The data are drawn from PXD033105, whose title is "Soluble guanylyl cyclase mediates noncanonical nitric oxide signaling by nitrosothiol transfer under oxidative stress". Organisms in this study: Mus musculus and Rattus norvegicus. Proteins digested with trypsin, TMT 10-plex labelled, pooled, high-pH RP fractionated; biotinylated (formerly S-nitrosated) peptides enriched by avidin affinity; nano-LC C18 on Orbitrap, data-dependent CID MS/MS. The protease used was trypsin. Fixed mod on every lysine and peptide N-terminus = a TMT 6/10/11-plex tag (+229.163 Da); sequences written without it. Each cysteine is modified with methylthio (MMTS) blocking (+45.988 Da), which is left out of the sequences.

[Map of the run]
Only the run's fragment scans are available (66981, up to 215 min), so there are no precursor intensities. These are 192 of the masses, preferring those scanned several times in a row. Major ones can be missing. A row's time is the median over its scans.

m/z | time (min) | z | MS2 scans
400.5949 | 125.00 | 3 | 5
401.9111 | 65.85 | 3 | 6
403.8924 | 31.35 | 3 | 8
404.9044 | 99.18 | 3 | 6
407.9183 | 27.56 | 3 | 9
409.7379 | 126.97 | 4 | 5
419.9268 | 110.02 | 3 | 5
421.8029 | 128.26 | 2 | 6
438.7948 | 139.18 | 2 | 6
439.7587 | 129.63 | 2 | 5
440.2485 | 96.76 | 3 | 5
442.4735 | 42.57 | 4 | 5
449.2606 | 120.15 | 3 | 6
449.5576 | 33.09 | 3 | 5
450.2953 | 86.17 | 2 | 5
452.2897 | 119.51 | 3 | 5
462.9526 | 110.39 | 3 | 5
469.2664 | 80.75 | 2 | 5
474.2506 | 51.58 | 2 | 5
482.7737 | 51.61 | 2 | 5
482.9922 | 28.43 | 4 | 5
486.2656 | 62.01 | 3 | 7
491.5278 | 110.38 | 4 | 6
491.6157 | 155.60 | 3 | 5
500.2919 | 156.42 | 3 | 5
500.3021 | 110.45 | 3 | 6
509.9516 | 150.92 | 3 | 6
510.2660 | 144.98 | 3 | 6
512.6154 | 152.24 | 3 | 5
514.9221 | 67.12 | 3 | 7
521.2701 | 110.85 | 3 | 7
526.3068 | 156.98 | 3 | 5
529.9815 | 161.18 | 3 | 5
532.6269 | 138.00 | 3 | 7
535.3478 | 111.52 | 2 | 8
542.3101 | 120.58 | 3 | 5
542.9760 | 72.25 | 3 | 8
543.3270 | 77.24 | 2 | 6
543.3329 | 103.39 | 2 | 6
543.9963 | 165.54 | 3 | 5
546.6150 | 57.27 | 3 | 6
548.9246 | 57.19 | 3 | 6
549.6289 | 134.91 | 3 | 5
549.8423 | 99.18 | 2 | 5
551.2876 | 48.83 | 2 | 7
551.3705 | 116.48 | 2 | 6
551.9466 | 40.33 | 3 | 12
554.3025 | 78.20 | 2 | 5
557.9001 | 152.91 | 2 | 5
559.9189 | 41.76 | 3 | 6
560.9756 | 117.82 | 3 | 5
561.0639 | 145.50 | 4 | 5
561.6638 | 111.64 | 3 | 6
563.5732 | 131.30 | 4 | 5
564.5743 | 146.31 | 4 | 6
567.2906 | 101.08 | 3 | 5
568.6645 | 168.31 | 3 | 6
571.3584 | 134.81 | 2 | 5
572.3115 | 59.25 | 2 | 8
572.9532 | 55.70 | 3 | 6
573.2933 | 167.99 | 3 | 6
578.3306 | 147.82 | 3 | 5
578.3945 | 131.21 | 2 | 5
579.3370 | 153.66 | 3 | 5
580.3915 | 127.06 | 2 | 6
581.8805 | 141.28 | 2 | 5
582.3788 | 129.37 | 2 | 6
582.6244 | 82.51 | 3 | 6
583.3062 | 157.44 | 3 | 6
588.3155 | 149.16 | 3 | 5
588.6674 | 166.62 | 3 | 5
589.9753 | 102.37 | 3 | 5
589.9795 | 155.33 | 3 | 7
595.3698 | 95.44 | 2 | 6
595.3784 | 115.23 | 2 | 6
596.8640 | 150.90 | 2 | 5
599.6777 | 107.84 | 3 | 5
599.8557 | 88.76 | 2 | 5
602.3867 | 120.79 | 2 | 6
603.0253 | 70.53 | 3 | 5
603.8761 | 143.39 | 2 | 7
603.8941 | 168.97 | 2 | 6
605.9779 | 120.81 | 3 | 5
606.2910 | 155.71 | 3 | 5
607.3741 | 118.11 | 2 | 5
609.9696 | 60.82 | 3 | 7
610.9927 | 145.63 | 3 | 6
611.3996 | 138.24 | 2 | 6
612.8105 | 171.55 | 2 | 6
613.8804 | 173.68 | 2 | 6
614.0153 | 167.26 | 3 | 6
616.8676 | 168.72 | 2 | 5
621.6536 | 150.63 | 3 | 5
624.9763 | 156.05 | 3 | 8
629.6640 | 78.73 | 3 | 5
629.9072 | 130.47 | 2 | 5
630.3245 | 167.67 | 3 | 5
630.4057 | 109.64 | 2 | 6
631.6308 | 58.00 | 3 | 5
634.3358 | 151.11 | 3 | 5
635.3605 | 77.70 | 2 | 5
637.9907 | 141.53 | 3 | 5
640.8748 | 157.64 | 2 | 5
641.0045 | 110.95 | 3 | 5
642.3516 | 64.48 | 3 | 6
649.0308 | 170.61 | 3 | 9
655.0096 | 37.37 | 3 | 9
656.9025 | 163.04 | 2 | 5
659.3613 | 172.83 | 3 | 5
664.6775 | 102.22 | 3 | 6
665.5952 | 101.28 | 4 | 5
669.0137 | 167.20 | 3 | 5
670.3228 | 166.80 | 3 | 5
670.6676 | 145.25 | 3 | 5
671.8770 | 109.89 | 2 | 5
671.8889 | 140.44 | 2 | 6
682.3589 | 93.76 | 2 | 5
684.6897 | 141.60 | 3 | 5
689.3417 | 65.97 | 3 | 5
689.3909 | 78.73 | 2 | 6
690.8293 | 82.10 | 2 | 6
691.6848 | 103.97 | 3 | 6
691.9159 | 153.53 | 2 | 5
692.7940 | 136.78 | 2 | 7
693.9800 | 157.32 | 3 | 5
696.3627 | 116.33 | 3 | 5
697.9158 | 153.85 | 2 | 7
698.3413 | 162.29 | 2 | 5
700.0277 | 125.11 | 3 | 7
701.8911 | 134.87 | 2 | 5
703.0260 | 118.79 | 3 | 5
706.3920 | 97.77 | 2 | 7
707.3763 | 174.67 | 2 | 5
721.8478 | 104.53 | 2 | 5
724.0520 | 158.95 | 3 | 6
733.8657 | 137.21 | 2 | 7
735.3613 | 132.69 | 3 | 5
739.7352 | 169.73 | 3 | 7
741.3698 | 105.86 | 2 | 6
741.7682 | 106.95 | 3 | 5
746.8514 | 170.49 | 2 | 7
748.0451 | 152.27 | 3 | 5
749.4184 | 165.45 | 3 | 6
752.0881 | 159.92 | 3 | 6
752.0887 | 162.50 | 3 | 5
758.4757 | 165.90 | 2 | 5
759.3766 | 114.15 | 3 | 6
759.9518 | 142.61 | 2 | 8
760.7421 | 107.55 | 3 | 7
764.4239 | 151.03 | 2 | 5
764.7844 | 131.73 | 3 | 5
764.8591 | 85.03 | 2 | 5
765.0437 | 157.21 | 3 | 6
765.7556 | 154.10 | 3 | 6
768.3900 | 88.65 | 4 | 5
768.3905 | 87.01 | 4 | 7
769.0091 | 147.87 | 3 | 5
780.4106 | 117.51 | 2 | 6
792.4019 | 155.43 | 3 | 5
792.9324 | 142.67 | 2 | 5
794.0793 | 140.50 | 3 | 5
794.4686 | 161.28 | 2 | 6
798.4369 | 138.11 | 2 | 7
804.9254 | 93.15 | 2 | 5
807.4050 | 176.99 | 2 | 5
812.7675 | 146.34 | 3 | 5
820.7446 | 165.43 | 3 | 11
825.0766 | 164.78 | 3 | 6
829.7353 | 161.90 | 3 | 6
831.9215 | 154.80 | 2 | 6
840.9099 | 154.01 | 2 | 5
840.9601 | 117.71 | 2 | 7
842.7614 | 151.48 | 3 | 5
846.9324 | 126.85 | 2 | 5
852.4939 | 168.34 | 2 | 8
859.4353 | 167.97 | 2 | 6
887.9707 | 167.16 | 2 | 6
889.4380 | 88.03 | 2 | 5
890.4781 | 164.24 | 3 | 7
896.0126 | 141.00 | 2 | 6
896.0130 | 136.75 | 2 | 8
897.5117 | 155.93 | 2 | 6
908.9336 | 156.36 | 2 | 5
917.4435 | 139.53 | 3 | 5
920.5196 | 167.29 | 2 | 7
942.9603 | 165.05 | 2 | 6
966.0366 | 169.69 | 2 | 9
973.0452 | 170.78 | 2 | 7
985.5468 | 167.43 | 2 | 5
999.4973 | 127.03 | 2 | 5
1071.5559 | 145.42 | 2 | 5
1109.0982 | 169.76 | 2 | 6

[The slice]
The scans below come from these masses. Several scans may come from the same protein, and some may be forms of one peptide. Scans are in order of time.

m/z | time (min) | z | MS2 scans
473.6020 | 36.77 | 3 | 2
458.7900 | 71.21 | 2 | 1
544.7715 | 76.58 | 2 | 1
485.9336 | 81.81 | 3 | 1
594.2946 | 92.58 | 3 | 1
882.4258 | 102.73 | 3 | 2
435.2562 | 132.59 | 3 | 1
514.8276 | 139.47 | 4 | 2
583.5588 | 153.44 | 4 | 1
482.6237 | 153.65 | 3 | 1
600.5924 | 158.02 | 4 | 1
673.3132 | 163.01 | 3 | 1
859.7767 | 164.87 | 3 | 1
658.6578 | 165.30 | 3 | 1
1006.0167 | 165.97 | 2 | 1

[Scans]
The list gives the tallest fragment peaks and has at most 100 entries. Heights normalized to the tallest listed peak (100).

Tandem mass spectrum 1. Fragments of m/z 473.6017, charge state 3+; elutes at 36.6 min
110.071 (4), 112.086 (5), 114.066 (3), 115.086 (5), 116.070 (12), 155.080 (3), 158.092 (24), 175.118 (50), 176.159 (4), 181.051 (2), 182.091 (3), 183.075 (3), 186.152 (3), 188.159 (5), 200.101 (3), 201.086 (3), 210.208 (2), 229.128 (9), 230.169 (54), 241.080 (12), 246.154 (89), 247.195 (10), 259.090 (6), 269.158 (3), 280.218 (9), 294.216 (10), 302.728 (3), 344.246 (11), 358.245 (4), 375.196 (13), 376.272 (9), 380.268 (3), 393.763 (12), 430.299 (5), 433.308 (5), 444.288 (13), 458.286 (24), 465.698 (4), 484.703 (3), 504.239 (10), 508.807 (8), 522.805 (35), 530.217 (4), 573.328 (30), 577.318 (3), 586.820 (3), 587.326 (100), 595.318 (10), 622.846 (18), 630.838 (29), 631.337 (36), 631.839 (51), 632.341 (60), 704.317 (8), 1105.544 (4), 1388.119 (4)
Peak annotations: 112.086: Imm-R-NH3; 158.092: y1-NH3; 175.118: y1; 183.075: internal AE-H2O; 200.101: internal QA; 201.086: internal AE; 229.128: y2-NH3; 230.169: intact tag; 241.080: internal EE-H2O; 246.154: y2; 259.090: internal EE; 294.216: b1++; 358.245: b2++; 375.196: y3; 393.763: b3++; 458.286: b4++; 504.239: y4; 522.805: b5++; 587.326: b6++; 622.846: b7++; 704.317: y6
First choice: KQAEEEAR
Certainty: 0.99

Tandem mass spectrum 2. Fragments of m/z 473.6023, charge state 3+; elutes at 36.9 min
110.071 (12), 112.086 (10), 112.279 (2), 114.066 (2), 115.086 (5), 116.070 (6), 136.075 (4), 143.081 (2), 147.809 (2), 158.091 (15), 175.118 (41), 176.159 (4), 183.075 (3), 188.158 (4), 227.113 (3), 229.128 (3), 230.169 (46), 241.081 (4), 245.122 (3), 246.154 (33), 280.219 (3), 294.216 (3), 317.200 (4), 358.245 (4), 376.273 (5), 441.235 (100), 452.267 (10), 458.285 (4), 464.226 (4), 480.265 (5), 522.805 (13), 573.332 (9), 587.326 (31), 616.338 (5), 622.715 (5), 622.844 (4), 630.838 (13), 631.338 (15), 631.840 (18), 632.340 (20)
The same precursor as scan 1 and at about the same time. Recurring here: scan 1's b1++, b2++, b4++, b5++, b6++, b7++, y1 and y2.
Peak annotations: 112.086: Imm-R-NH3; 158.091: y1-NH3; 175.118: y1; 229.128: y2-NH3; 230.169: intact tag; 246.154: y2; 294.216: b1++; 358.245: b2++; 458.285: b4++; 522.805: b5++; 587.326: b6++; 622.844: b7++
First choice: KQAEEEAR
Certainty: 0.98

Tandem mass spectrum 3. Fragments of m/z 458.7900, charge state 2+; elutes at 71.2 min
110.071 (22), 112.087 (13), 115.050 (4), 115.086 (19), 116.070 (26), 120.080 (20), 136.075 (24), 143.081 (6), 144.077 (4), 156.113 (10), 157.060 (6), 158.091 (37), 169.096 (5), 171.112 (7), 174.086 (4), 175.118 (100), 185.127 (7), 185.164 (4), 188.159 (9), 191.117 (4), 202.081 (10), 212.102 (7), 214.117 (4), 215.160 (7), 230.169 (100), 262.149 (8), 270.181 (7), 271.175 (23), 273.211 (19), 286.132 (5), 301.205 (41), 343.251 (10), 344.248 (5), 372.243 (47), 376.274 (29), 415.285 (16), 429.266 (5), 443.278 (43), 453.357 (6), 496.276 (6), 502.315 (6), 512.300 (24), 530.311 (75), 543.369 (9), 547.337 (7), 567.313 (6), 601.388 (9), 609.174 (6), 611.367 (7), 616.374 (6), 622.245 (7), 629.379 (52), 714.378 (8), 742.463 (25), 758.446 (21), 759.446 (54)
Peak annotations: 112.087: Imm-R-NH3; 115.086: internal AA-CO; 143.081: internal AA; 158.091: y1-NH3; 175.118: y1; 230.169: intact tag; 271.175: y2-NH3; 273.211: a1; 301.205: b1; 344.248: a2; 372.243: b2; 415.285: a3; 443.278: b3; 502.315: a4; 512.300: b4-H2O; 530.311: b4; 601.388: a5; 611.367: b5-H2O; 616.374: y6; 629.379: b5; 742.463: b6
First choice: AAASVLR
Certainty: 0.95

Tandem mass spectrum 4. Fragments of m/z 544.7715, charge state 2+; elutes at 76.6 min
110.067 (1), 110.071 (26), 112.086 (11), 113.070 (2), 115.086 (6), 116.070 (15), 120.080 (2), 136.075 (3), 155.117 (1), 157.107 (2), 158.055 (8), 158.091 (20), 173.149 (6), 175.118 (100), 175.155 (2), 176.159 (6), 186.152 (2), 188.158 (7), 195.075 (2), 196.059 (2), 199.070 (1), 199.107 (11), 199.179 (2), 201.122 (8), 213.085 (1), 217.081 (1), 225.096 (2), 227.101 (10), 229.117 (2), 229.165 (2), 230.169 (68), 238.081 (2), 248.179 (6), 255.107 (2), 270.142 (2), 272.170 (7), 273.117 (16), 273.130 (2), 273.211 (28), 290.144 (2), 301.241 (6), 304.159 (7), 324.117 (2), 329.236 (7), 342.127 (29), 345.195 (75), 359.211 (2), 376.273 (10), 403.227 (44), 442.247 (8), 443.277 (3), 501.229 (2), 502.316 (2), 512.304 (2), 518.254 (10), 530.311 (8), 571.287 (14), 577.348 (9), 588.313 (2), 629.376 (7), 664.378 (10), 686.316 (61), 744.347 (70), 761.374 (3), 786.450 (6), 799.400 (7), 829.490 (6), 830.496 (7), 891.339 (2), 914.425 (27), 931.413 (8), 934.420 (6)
Peak annotations: 112.086: Imm-R-NH3; 157.107: y1-H2O; 158.091: y1-NH3; 175.118: y1; 199.107: internal PE-CO; 201.122: internal DL-CO; 227.101: internal PE; 229.117: internal DL; 230.169: intact tag; 273.117: y2-NH3; 290.144: y2; 324.117: internal PED-H2O; 342.127: internal PED; 345.195: b1; 403.227: y3; 442.247: b2; 501.229: y4-NH3; 518.254: y4; 571.287: b3; 686.316: b4; 744.347: y6; 799.400: b5; 914.425: b6
First choice: DPEDLDR
Certainty: 0.99

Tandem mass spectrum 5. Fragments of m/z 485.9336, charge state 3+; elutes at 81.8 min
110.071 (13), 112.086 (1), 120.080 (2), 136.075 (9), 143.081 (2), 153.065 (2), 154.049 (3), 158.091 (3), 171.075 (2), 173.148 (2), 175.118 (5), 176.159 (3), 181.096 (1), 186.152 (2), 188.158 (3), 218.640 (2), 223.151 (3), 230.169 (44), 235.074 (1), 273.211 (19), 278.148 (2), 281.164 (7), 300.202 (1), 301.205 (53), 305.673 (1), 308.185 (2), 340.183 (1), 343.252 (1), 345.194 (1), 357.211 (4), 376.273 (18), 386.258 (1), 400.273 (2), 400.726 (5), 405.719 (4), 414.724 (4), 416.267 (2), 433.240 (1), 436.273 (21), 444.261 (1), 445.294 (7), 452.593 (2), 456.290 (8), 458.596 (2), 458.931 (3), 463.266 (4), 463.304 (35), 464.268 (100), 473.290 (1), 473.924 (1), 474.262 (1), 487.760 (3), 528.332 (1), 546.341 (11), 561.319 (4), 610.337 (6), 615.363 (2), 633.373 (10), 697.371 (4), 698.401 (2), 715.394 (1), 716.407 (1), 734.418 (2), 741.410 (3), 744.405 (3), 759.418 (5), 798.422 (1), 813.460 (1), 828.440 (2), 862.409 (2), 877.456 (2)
Peak annotations: 136.075: Imm-Y; 223.151: y2-H2O++; 230.169: intact tag; 235.074: internal SM[+15.9949]; 273.211: a1; 301.205: b1; 305.673: y3++; 340.183: y4-H2O++; 376.273: y1; 436.273: a2; 445.294: y2-H2O; 463.304: y2; 464.268: b2; 487.760: y7-H2O++; 546.341: y3-CH4SO; 561.319: b3; 610.337: y3; 633.373: y4-CH4SO; 697.371: y4; 734.418: y5-CH4SO; 741.410: b5-H2O; 759.418: b5; 798.422: y5; 828.440: b6-H2O; 877.456: y6-H2O
First choice: AYPPTSM[+15.9949]SK
Certainty: 0.99

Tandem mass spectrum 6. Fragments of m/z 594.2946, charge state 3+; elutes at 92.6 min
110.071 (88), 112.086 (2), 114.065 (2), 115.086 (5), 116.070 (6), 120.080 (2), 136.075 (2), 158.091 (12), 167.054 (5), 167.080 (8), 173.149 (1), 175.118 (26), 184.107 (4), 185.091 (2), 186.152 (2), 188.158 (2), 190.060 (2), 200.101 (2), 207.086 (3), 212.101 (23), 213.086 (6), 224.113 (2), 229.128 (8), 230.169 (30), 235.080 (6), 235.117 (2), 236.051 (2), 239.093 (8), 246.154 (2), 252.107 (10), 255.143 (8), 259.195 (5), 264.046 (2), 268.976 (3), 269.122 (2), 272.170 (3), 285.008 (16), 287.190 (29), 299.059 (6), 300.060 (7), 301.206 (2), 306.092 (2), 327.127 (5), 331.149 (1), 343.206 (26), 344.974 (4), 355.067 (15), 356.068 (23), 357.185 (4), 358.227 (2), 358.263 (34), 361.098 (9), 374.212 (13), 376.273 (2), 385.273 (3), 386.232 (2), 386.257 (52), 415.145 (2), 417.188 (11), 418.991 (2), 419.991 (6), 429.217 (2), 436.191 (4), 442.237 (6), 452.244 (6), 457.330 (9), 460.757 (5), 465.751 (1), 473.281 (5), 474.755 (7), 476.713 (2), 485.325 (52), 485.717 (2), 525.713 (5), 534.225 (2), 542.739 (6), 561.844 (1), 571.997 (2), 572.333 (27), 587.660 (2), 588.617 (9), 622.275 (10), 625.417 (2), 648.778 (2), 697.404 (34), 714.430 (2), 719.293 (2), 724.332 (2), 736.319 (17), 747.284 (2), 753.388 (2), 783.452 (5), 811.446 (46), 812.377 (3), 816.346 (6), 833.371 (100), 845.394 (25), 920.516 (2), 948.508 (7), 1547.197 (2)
Peak annotations: 110.071: Imm-H; 112.086: Imm-R-NH3; 158.091: y1-NH3; 175.118: y1; 184.107: internal PN-CO; 185.091: internal PD-CO; 200.101: internal GAA; 212.101: internal PN; 213.086: internal PD; 224.113: internal NH-CO; 229.128: y2-NH3; 230.169: intact tag; 235.117: internal HP; 236.051: internal NC-CO; 246.154: y2; 252.107: internal NH; 259.195: a1; 264.046: internal NC; 287.190: b1; 306.092: internal CVG; 327.127: internal PDN; 357.185: y4-NH3; 358.263: a2; 361.098: internal PNC; 374.212: y4; 386.257: b2; 417.188: y8++; 457.330: a3; 465.751: b7-H2O++; 473.281: y5; 474.755: b7++; 485.325: b3; 485.717: y9++; 534.225: y10-NH3++; 542.739: y10++; 588.617: prec-NH3+++; 622.275: y6; 648.778: y12++; 697.404: b5; 719.293: y7-NH3; 724.332: b12-NH3++; 736.319: y7; 783.452: a6; 811.446: b6; 816.346: y8-NH3; 833.371: y8; 948.508: b7
First choice: GVVPDNHPNCVGAAR
Certainty: 0.99

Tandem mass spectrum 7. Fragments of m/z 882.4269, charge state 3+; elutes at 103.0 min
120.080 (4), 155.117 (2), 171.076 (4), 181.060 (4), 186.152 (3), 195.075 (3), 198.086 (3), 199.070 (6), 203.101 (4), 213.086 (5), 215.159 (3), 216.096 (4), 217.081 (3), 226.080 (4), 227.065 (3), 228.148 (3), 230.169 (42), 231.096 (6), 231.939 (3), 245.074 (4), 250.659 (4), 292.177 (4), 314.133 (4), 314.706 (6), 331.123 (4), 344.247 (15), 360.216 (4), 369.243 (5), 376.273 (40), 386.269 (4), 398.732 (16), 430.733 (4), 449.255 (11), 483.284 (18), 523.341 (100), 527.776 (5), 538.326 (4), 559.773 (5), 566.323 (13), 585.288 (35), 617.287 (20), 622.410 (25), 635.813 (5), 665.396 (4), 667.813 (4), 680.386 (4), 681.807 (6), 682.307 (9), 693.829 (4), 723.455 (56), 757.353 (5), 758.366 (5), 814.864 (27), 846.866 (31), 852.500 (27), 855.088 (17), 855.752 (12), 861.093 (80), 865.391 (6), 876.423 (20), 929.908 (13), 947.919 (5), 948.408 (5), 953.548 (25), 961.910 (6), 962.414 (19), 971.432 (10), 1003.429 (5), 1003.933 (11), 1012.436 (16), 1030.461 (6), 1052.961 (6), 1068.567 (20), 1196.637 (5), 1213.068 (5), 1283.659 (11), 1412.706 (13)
Peak annotations: 120.080: Imm-F; 198.086: internal SQ-H2O; 199.070: internal ES-H2O; 203.101: internal TE-CO; 213.086: internal TE-H2O; 216.096: internal SQ; 217.081: internal ES; 227.065: internal ED-H2O; 230.169: intact tag; 231.096: internal TE; 245.074: internal ED; 250.659: b2++; 331.123: internal SQD; 376.273: y1; 386.269: b1; 430.733: b5++; 483.284: b2-NH3; 523.341: y2; 559.773: b7++; 617.287: b8++; 622.410: y3; 681.807: b9++; 682.307: b9++ iso1; 723.455: y4; 846.866: b12++; 852.500: y5; 861.093: prec-CH4SO+++; 876.423: prec-H2O+++; 953.548: y6; 961.910: b14++; 1003.429: b15-H2O++; 1003.933: b15-H2O++ iso1; 1012.436: b15++; 1052.961: b16-H2O++; 1068.567: y7; 1196.637: y8; 1283.659: y9; 1412.706: y10
First choice: RNM[+15.9949]VNEEDESQDTETVFK
Certainty: 0.99

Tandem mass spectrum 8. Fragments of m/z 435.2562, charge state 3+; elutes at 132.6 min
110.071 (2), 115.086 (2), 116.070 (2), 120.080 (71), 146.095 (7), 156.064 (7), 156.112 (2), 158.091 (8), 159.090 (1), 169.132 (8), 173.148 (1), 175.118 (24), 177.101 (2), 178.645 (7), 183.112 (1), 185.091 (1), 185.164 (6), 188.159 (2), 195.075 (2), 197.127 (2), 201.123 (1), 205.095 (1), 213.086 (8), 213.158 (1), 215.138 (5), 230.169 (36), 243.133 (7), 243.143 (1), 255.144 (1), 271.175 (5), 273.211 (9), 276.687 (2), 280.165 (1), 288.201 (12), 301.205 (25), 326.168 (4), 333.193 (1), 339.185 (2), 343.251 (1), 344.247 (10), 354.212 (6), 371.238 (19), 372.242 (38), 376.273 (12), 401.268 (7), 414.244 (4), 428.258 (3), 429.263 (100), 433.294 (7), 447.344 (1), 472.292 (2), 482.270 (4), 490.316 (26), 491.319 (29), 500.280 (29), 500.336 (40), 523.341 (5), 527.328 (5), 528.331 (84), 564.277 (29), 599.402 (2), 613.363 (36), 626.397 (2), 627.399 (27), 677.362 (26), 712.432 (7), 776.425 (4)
Peak annotations: 158.091: y1-NH3; 175.118: y1; 185.164: internal VL-CO; 213.158: internal VL; 215.138: internal LE-CO; 230.169: intact tag; 243.133: internal LE; 271.175: y2-NH3; 273.211: a1; 288.201: y2; 301.205: b1; 339.185: y5++; 344.247: a2; 371.238: y3-CH4SO; 372.242: b2; 401.268: a3; 429.263: b3; 500.280: y4-CH4SO; 500.336: a4; 528.331: b4; 564.277: y4; 599.402: a5; 613.363: y5-CH4SO; 627.399: b5; 677.362: y5; 712.432: y6-CH4SO; 776.425: y6
First choice: AAGVVLEM[+15.9949]IR
Certainty: 0.99

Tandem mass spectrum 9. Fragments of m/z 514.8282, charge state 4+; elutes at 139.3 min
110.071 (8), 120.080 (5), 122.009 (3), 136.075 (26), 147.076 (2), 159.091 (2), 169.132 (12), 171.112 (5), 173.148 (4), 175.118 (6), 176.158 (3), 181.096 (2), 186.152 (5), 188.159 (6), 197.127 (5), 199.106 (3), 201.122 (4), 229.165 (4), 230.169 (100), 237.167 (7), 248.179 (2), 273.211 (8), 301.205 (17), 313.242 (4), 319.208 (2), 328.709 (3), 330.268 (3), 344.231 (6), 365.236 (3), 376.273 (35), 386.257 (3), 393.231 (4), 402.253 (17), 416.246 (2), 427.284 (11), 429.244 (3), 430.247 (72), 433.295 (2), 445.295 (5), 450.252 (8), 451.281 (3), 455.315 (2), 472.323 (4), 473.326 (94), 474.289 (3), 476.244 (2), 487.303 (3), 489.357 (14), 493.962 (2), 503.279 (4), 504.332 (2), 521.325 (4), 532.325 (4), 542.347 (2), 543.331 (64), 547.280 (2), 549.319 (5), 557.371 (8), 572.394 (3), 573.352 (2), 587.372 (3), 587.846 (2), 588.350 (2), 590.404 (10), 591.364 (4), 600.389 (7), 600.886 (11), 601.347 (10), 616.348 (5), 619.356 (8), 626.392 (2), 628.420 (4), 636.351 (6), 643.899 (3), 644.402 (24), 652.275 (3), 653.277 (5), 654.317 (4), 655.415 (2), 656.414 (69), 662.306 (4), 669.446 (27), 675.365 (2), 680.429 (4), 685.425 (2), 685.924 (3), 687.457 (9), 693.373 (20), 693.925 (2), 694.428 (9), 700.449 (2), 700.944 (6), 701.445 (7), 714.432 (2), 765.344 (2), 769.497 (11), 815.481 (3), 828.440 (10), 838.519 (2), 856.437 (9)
Peak annotations: 169.132: internal PV-CO; 197.127: internal PV; 201.122: internal LS; 230.169: intact tag; 237.167: y2++; 273.211: a1; 301.205: b1; 376.273: y1; 402.253: a2; 427.284: internal SK-H2O; 430.247: b2; 445.295: internal SK; 455.315: y2-H2O; 473.326: y2; 532.325: internal SSK; 542.347: internal SKP; 543.331: b3; 557.371: y6++; 572.394: y3; 600.886: y7++; 619.356: internal SSSK; 628.420: a4; 644.402: y8++; 656.414: b4; 669.446: y4; 685.425: b9-H2O++; 685.924: b9-H2O++ iso1; 694.428: b9++; 700.944: y9++; 701.445: y9++ iso1; 769.497: b5; 838.519: b6-H2O
First choice: AEILLSSSKPVPK
Certainty: 0.99
Apparently also in the isolation window: YGVSGYPTLK [z=3] - 450.252: b2; 489.357: y2; 549.319: b3; 590.404: y3; 636.351: b4; 687.457: y4; 693.373: b5; 856.437: b6

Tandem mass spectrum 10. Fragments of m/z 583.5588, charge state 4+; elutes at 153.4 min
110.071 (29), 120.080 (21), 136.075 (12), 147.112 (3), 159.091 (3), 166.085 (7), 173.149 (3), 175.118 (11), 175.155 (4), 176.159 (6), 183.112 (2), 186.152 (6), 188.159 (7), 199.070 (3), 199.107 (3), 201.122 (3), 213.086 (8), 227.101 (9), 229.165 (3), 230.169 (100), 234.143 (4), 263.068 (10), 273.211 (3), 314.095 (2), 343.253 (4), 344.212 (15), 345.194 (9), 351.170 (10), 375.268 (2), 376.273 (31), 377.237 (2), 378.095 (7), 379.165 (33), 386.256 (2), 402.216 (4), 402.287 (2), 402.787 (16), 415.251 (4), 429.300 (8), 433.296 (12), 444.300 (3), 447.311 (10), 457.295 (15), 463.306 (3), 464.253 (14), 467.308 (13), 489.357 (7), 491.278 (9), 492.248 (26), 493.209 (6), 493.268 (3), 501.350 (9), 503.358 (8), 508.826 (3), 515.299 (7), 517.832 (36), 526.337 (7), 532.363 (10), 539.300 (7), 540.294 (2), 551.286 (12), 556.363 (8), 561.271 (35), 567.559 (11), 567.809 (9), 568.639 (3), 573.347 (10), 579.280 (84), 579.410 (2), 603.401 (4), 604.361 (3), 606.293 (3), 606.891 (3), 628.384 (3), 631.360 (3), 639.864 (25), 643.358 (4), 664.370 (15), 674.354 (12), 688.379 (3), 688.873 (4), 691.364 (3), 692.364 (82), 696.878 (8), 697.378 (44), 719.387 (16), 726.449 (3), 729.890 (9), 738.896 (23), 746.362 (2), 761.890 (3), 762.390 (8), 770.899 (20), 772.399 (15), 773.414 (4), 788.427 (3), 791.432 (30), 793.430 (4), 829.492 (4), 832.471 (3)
Peak annotations: 183.112: internal LS-H2O; 201.122: internal LS; 230.169: intact tag; 263.068: internal M[+15.9949]D; 351.170: a1; 376.273: y1; 378.095: internal M[+15.9949]DD; 379.165: b1; 402.787: y3++; 429.300: internal AK; 464.253: a2; 467.308: y4++; 492.248: b2; 508.826: y5-H2O++; 517.832: y5++; 551.286: a3; 561.271: b3-H2O; 567.559: prec-CH4SO++++; 567.809: prec-CH4SO++++ iso1; 573.347: y6-H2O++; 579.280: b3; 639.864: y7++; 664.370: a4; 674.354: b4-H2O; 688.379: y8-H2O++; 692.364: b4; 697.378: y8++; 738.896: y9-CH4SO++; 761.890: y9-H2O++; 762.390: y9-NH3++; 770.899: y9++; 773.414: b5-H2O; 791.432: b5
First choice: CLSLVM[+15.9949]DDETEAKK
Certainty: 0.95

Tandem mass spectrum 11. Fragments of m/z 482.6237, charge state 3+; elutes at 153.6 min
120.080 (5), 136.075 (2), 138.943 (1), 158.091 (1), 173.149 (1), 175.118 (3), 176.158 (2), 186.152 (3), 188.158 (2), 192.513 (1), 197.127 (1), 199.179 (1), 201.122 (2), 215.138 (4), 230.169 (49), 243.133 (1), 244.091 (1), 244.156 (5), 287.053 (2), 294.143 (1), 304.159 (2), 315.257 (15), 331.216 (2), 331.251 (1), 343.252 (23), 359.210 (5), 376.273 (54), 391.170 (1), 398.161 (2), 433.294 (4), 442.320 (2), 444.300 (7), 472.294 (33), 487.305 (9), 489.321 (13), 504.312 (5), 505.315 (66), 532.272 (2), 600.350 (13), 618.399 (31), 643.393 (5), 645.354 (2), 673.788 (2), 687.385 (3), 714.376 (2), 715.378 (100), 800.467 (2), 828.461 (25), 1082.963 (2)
Peak annotations: 215.138: internal LE-CO; 230.169: intact tag; 243.133: internal LE; 244.091: internal QD; 244.156: y2-H2O++; 315.257: a1; 343.252: b1; 376.273: y1; 444.300: a2; 472.294: b2; 487.305: y2-H2O; 505.315: y2; 600.350: b3; 618.399: y3; 687.385: a4; 715.378: b4; 800.467: a5; 828.461: b5
First choice: IEQDLLEK
Certainty: 0.99

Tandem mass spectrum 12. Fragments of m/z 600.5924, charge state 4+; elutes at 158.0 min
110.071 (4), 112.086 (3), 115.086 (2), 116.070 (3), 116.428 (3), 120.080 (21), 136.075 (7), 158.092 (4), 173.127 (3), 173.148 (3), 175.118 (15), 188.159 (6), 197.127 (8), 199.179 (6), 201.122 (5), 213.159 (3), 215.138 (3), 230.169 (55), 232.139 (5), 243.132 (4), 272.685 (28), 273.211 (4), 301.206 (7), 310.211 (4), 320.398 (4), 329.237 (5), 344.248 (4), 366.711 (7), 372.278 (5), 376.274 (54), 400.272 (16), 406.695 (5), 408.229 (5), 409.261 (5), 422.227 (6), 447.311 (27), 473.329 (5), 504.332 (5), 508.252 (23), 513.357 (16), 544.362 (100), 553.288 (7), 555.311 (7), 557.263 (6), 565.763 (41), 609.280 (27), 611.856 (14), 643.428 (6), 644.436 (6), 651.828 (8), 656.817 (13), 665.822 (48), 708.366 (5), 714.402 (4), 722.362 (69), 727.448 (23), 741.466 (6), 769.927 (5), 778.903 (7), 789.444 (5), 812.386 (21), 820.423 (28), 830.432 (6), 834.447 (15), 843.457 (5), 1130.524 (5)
Peak annotations: 112.086: Imm-R-NH3; 173.127: internal SL-CO; 197.127: internal VP; 201.122: internal SL; 215.138: internal IT; 230.169: intact tag; 272.685: y3++; 376.274: y1; 422.227: b5++; 447.311: y2; 508.252: b7++; 544.362: y3; 565.763: b8++; 609.280: b9++; 643.428: y4; 656.817: b10-H2O++; 665.822: b10++; 714.402: b4; 722.362: b11++; 778.903: b12++; 820.423: b13-H2O++; 843.457: b5; 1130.524: b8
First choice: RAEQEGDDSLLITVVPAK
Certainty: 0.99

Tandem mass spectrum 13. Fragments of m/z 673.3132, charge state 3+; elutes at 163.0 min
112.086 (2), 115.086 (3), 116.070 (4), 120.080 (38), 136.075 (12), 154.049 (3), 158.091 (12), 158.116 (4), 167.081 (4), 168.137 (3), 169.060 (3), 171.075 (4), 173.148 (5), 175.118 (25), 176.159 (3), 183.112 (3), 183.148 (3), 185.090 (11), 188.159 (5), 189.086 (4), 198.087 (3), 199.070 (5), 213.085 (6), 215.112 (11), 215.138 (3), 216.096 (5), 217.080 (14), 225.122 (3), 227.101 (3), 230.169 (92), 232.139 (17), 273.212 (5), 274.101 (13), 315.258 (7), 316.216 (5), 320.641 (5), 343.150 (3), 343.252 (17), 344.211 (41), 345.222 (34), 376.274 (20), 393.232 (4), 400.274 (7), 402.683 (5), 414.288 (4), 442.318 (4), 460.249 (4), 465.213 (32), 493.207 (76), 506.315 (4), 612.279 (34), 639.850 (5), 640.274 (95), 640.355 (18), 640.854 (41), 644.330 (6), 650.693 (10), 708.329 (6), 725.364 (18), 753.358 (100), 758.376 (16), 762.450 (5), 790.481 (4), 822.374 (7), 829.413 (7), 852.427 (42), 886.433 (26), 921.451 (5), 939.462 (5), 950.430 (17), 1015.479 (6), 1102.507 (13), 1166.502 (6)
Peak annotations: 112.086: Imm-R-NH3; 120.080: Imm-F; 158.091: y1-NH3; 175.118: y1; 189.086: internal SE-CO; 198.087: internal NT-H2O; 199.070: internal SE-H2O; 215.112: y2-NH3; 216.096: internal NT; 217.080: internal SE; 230.169: intact tag; 232.139: y2; 274.101: internal SEG; 316.216: a1; 344.211: b1; 345.222: y3; 402.683: y7-H2O++; 460.249: y4; 465.213: a2; 493.207: b2; 612.279: a3; 640.274: b3; 644.330: y6-CH4SO; 708.329: y6; 725.364: a4; 753.358: b4; 758.376: y7-CH4SO; 822.374: y7; 829.413: y8-CH4SO; 852.427: b5; 886.433: y9-CH4SO; 921.451: b6-H2O; 939.462: b6; 950.430: y9; 1015.479: y10-CH4SO; 1102.507: y11-CH4SO; 1166.502: y11
First choice: NCFIVSEGANTM[+15.9949]DIGR
Certainty: 0.99

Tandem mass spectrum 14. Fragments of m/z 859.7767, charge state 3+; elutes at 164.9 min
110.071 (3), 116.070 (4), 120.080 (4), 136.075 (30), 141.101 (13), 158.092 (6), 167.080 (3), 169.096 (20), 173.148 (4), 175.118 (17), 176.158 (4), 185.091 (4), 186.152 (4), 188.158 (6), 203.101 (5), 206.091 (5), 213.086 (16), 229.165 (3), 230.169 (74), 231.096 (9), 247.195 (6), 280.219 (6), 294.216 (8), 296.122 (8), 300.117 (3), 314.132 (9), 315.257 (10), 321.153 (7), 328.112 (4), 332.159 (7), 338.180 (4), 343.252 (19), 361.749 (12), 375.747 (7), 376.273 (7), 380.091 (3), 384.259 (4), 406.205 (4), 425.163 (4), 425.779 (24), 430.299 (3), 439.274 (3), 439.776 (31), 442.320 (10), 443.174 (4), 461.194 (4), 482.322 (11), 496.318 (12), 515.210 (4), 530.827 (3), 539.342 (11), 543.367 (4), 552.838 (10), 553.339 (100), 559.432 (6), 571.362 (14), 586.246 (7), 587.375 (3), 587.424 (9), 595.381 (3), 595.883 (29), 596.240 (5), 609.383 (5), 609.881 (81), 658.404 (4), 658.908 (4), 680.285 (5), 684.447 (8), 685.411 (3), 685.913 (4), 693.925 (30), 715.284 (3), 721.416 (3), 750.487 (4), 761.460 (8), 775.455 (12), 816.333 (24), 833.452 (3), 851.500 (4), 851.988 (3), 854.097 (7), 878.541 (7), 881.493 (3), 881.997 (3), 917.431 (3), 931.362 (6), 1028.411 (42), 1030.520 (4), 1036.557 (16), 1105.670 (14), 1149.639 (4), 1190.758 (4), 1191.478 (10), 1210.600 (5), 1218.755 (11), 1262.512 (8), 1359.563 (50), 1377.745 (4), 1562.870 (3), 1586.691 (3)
Peak annotations: 136.075: Imm-Y; 141.101: internal PA-CO; 158.092: y1-NH3; 169.096: internal PA; 175.118: y1; 185.091: internal PD-CO; 203.101: internal TE-CO; 213.086: internal PD; 230.169: intact tag; 231.096: internal TE; 294.216: b1++; 296.122: internal PDT-H2O; 314.132: internal PDT; 321.153: y2-NH3; 332.159: internal PAY; 338.180: y2; 375.747: b2++; 380.091: internal TEC; 439.776: b3++; 443.174: internal PDTE; 496.318: b4++; 553.339: b5++; 559.432: a1; 586.246: y4; 587.424: b1; 596.240: y9++; 609.881: b6++; 658.404: b7++; 658.908: b7++ iso1; 680.285: y11++; 685.411: b8-NH3++; 685.913: b8-NH3++ iso1; 693.925: b8++; 715.284: y5; 750.487: b2; 775.455: b9++; 816.333: y6; 854.097: prec-NH3+++; 878.541: b3; 881.493: b11++; 881.997: b11++ iso1; 931.362: y7; 1028.411: y8; 1105.670: b5; 1190.758: a6; 1191.478: y9; 1218.755: b6; 1262.512: y10; 1359.563: y11; 1586.691: y13
First choice: KYQLNLPAYPDTECVYR
Certainty: 0.99
Apparently also in the isolation window: IVEIPFNSTNK [z=2] - 376.273: y1; 442.320: b2; 571.362: b3; 684.447: b4; 1036.557: y7; 1149.639: y8; 1377.745: y10

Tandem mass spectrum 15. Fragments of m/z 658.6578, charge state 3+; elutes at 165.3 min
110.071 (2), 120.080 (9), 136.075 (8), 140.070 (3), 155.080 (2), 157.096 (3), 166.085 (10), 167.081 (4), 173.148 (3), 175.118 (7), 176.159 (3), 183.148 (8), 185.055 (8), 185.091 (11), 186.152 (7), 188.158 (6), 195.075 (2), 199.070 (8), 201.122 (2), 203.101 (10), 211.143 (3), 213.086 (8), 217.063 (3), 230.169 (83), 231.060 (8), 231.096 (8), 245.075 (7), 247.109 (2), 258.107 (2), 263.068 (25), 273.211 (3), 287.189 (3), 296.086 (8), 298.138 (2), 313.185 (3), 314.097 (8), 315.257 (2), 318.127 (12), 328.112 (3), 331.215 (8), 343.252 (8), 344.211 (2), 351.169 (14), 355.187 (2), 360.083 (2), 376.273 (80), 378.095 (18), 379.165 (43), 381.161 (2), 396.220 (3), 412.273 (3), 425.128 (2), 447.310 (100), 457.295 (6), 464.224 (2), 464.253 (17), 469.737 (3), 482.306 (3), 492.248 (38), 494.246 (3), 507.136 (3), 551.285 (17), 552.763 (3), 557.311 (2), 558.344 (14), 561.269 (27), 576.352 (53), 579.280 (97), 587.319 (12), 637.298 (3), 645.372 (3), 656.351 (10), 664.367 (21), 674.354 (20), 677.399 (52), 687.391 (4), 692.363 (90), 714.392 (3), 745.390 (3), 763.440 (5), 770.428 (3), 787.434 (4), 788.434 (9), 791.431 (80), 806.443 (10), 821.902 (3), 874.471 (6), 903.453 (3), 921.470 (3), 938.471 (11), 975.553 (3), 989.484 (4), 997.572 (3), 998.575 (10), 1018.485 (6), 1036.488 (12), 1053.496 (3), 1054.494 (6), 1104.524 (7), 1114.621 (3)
Compared with scan 10, the neutral mass is about 357.25 Da lighter. Recurring here: scan 10's b1, b2, b3, b4, b5 and y1.
Peak annotations: 201.122: internal LS; 203.101: internal ET-CO; 213.086: internal ET-H2O; 230.169: intact tag; 231.060: internal DD; 231.096: internal ET; 245.075: internal DE; 247.109: internal VM[+15.9949]; 263.068: internal M[+15.9949]D; 351.169: a1; 376.273: y1; 378.095: internal M[+15.9949]DD; 379.165: b1; 447.310: y2; 464.253: a2; 492.248: b2; 507.136: internal M[+15.9949]DDE; 551.285: a3; 558.344: y3-H2O; 561.269: b3-H2O; 576.352: y3; 579.280: b3; 664.367: a4; 674.354: b4-H2O; 677.399: y4; 692.363: b4; 763.440: a5; 788.434: y5-H2O; 791.431: b5; 806.443: y5; 874.471: b6-CH4SO; 903.453: y6-H2O; 921.470: y6; 938.471: b6; 1018.485: y7-H2O; 1036.488: y7; 1053.496: b7; 1104.524: b8-CH4SO
First choice: CLSLVM[+15.9949]DDETEAK
Certainty: 0.99

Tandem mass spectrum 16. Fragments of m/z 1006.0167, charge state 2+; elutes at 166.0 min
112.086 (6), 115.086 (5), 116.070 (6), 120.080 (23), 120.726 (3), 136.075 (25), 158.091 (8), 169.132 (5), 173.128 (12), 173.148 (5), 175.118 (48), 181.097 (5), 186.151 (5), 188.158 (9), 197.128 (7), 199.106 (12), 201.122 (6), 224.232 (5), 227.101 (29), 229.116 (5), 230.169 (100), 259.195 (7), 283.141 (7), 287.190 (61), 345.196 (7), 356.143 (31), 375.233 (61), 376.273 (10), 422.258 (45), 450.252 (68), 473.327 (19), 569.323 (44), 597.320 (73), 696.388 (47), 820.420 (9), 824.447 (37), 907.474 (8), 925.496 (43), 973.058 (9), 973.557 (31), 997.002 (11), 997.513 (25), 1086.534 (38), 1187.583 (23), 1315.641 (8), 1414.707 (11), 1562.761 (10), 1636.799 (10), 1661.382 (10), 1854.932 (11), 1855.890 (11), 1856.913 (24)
Peak annotations: 112.086: Imm-R-NH3; 120.080: Imm-F; 136.075: Imm-Y; 158.091: y1-NH3; 173.128: internal SL-CO; 175.118: y1; 181.097: internal TP-H2O; 199.106: internal TP; 201.122: internal SL; 227.101: internal PE; 230.169: intact tag; 259.195: a1; 287.190: b1; 356.143: internal PEE; 375.233: y3; 422.258: a2; 450.252: b2; 569.323: a3; 597.320: b3; 696.388: b4; 824.447: b5; 907.474: b6-H2O; 925.496: b6; 997.002: prec-H2O++; 1086.534: y9; 1187.583: y10; 1315.641: y11; 1414.707: y12; 1636.799: b12
First choice: GYFVQTPEELQDSLR
Certainty: 0.99

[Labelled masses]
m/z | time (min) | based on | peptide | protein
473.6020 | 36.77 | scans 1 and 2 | KQAEEEAR | Nexn
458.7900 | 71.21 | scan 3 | AAASVLR | Hacl1
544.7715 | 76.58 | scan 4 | DPEDLDR | Nexn
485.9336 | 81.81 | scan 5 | AYPPTSM[+15.9949]SK | Naxe
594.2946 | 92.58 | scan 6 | GVVPDNHPNCVGAAR | Hacl1
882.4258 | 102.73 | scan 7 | RNM[+15.9949]VNEEDESQDTETVFK | Nexn
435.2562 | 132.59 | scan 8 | AAGVVLEM[+15.9949]IR | Ruvbl2
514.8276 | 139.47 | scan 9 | AEILLSSSKPVPK | Nexn
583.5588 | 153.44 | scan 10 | CLSLVM[+15.9949]DDETEAKK | Nexn
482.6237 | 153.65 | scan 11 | IEQDLLEK | Nexn
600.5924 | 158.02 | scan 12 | RAEQEGDDSLLITVVPAK | Nexn
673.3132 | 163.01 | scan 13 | NCFIVSEGANTM[+15.9949]DIGR | Hacl1
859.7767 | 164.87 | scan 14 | KYQLNLPAYPDTECVYR | Naxe
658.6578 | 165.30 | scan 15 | CLSLVM[+15.9949]DDETEAK | Nexn
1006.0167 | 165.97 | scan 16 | GYFVQTPEELQDSLR | Hacl1

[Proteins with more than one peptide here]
- Scans 1, 2, 4, 7, 9, 10, 11, 12 and 15: 8 peptides of Nexilin (Nexn, Q9Z2J4, Rattus norvegicus). These scans cover residues 8-20, 128-135, 145-162, 172-178, 206-219, 244-251 and 266-283 of its 656 residues.
- Scans 3, 6, 13 and 16: 4 peptides of 2-hydroxyacyl-CoA lyase 1 (Hacl1, Q8CHM7, Rattus norvegicus). These scans cover residues 208-214, 255-269, 394-409 and 532-546 of its 581 residues.
- Scans 5 and 14: 2 peptides of NAD(P)H-hydrate epimerase (Naxe, B0BNM1, Rattus norvegicus). These scans cover residues 92-100 and 264-280 of its 282 residues.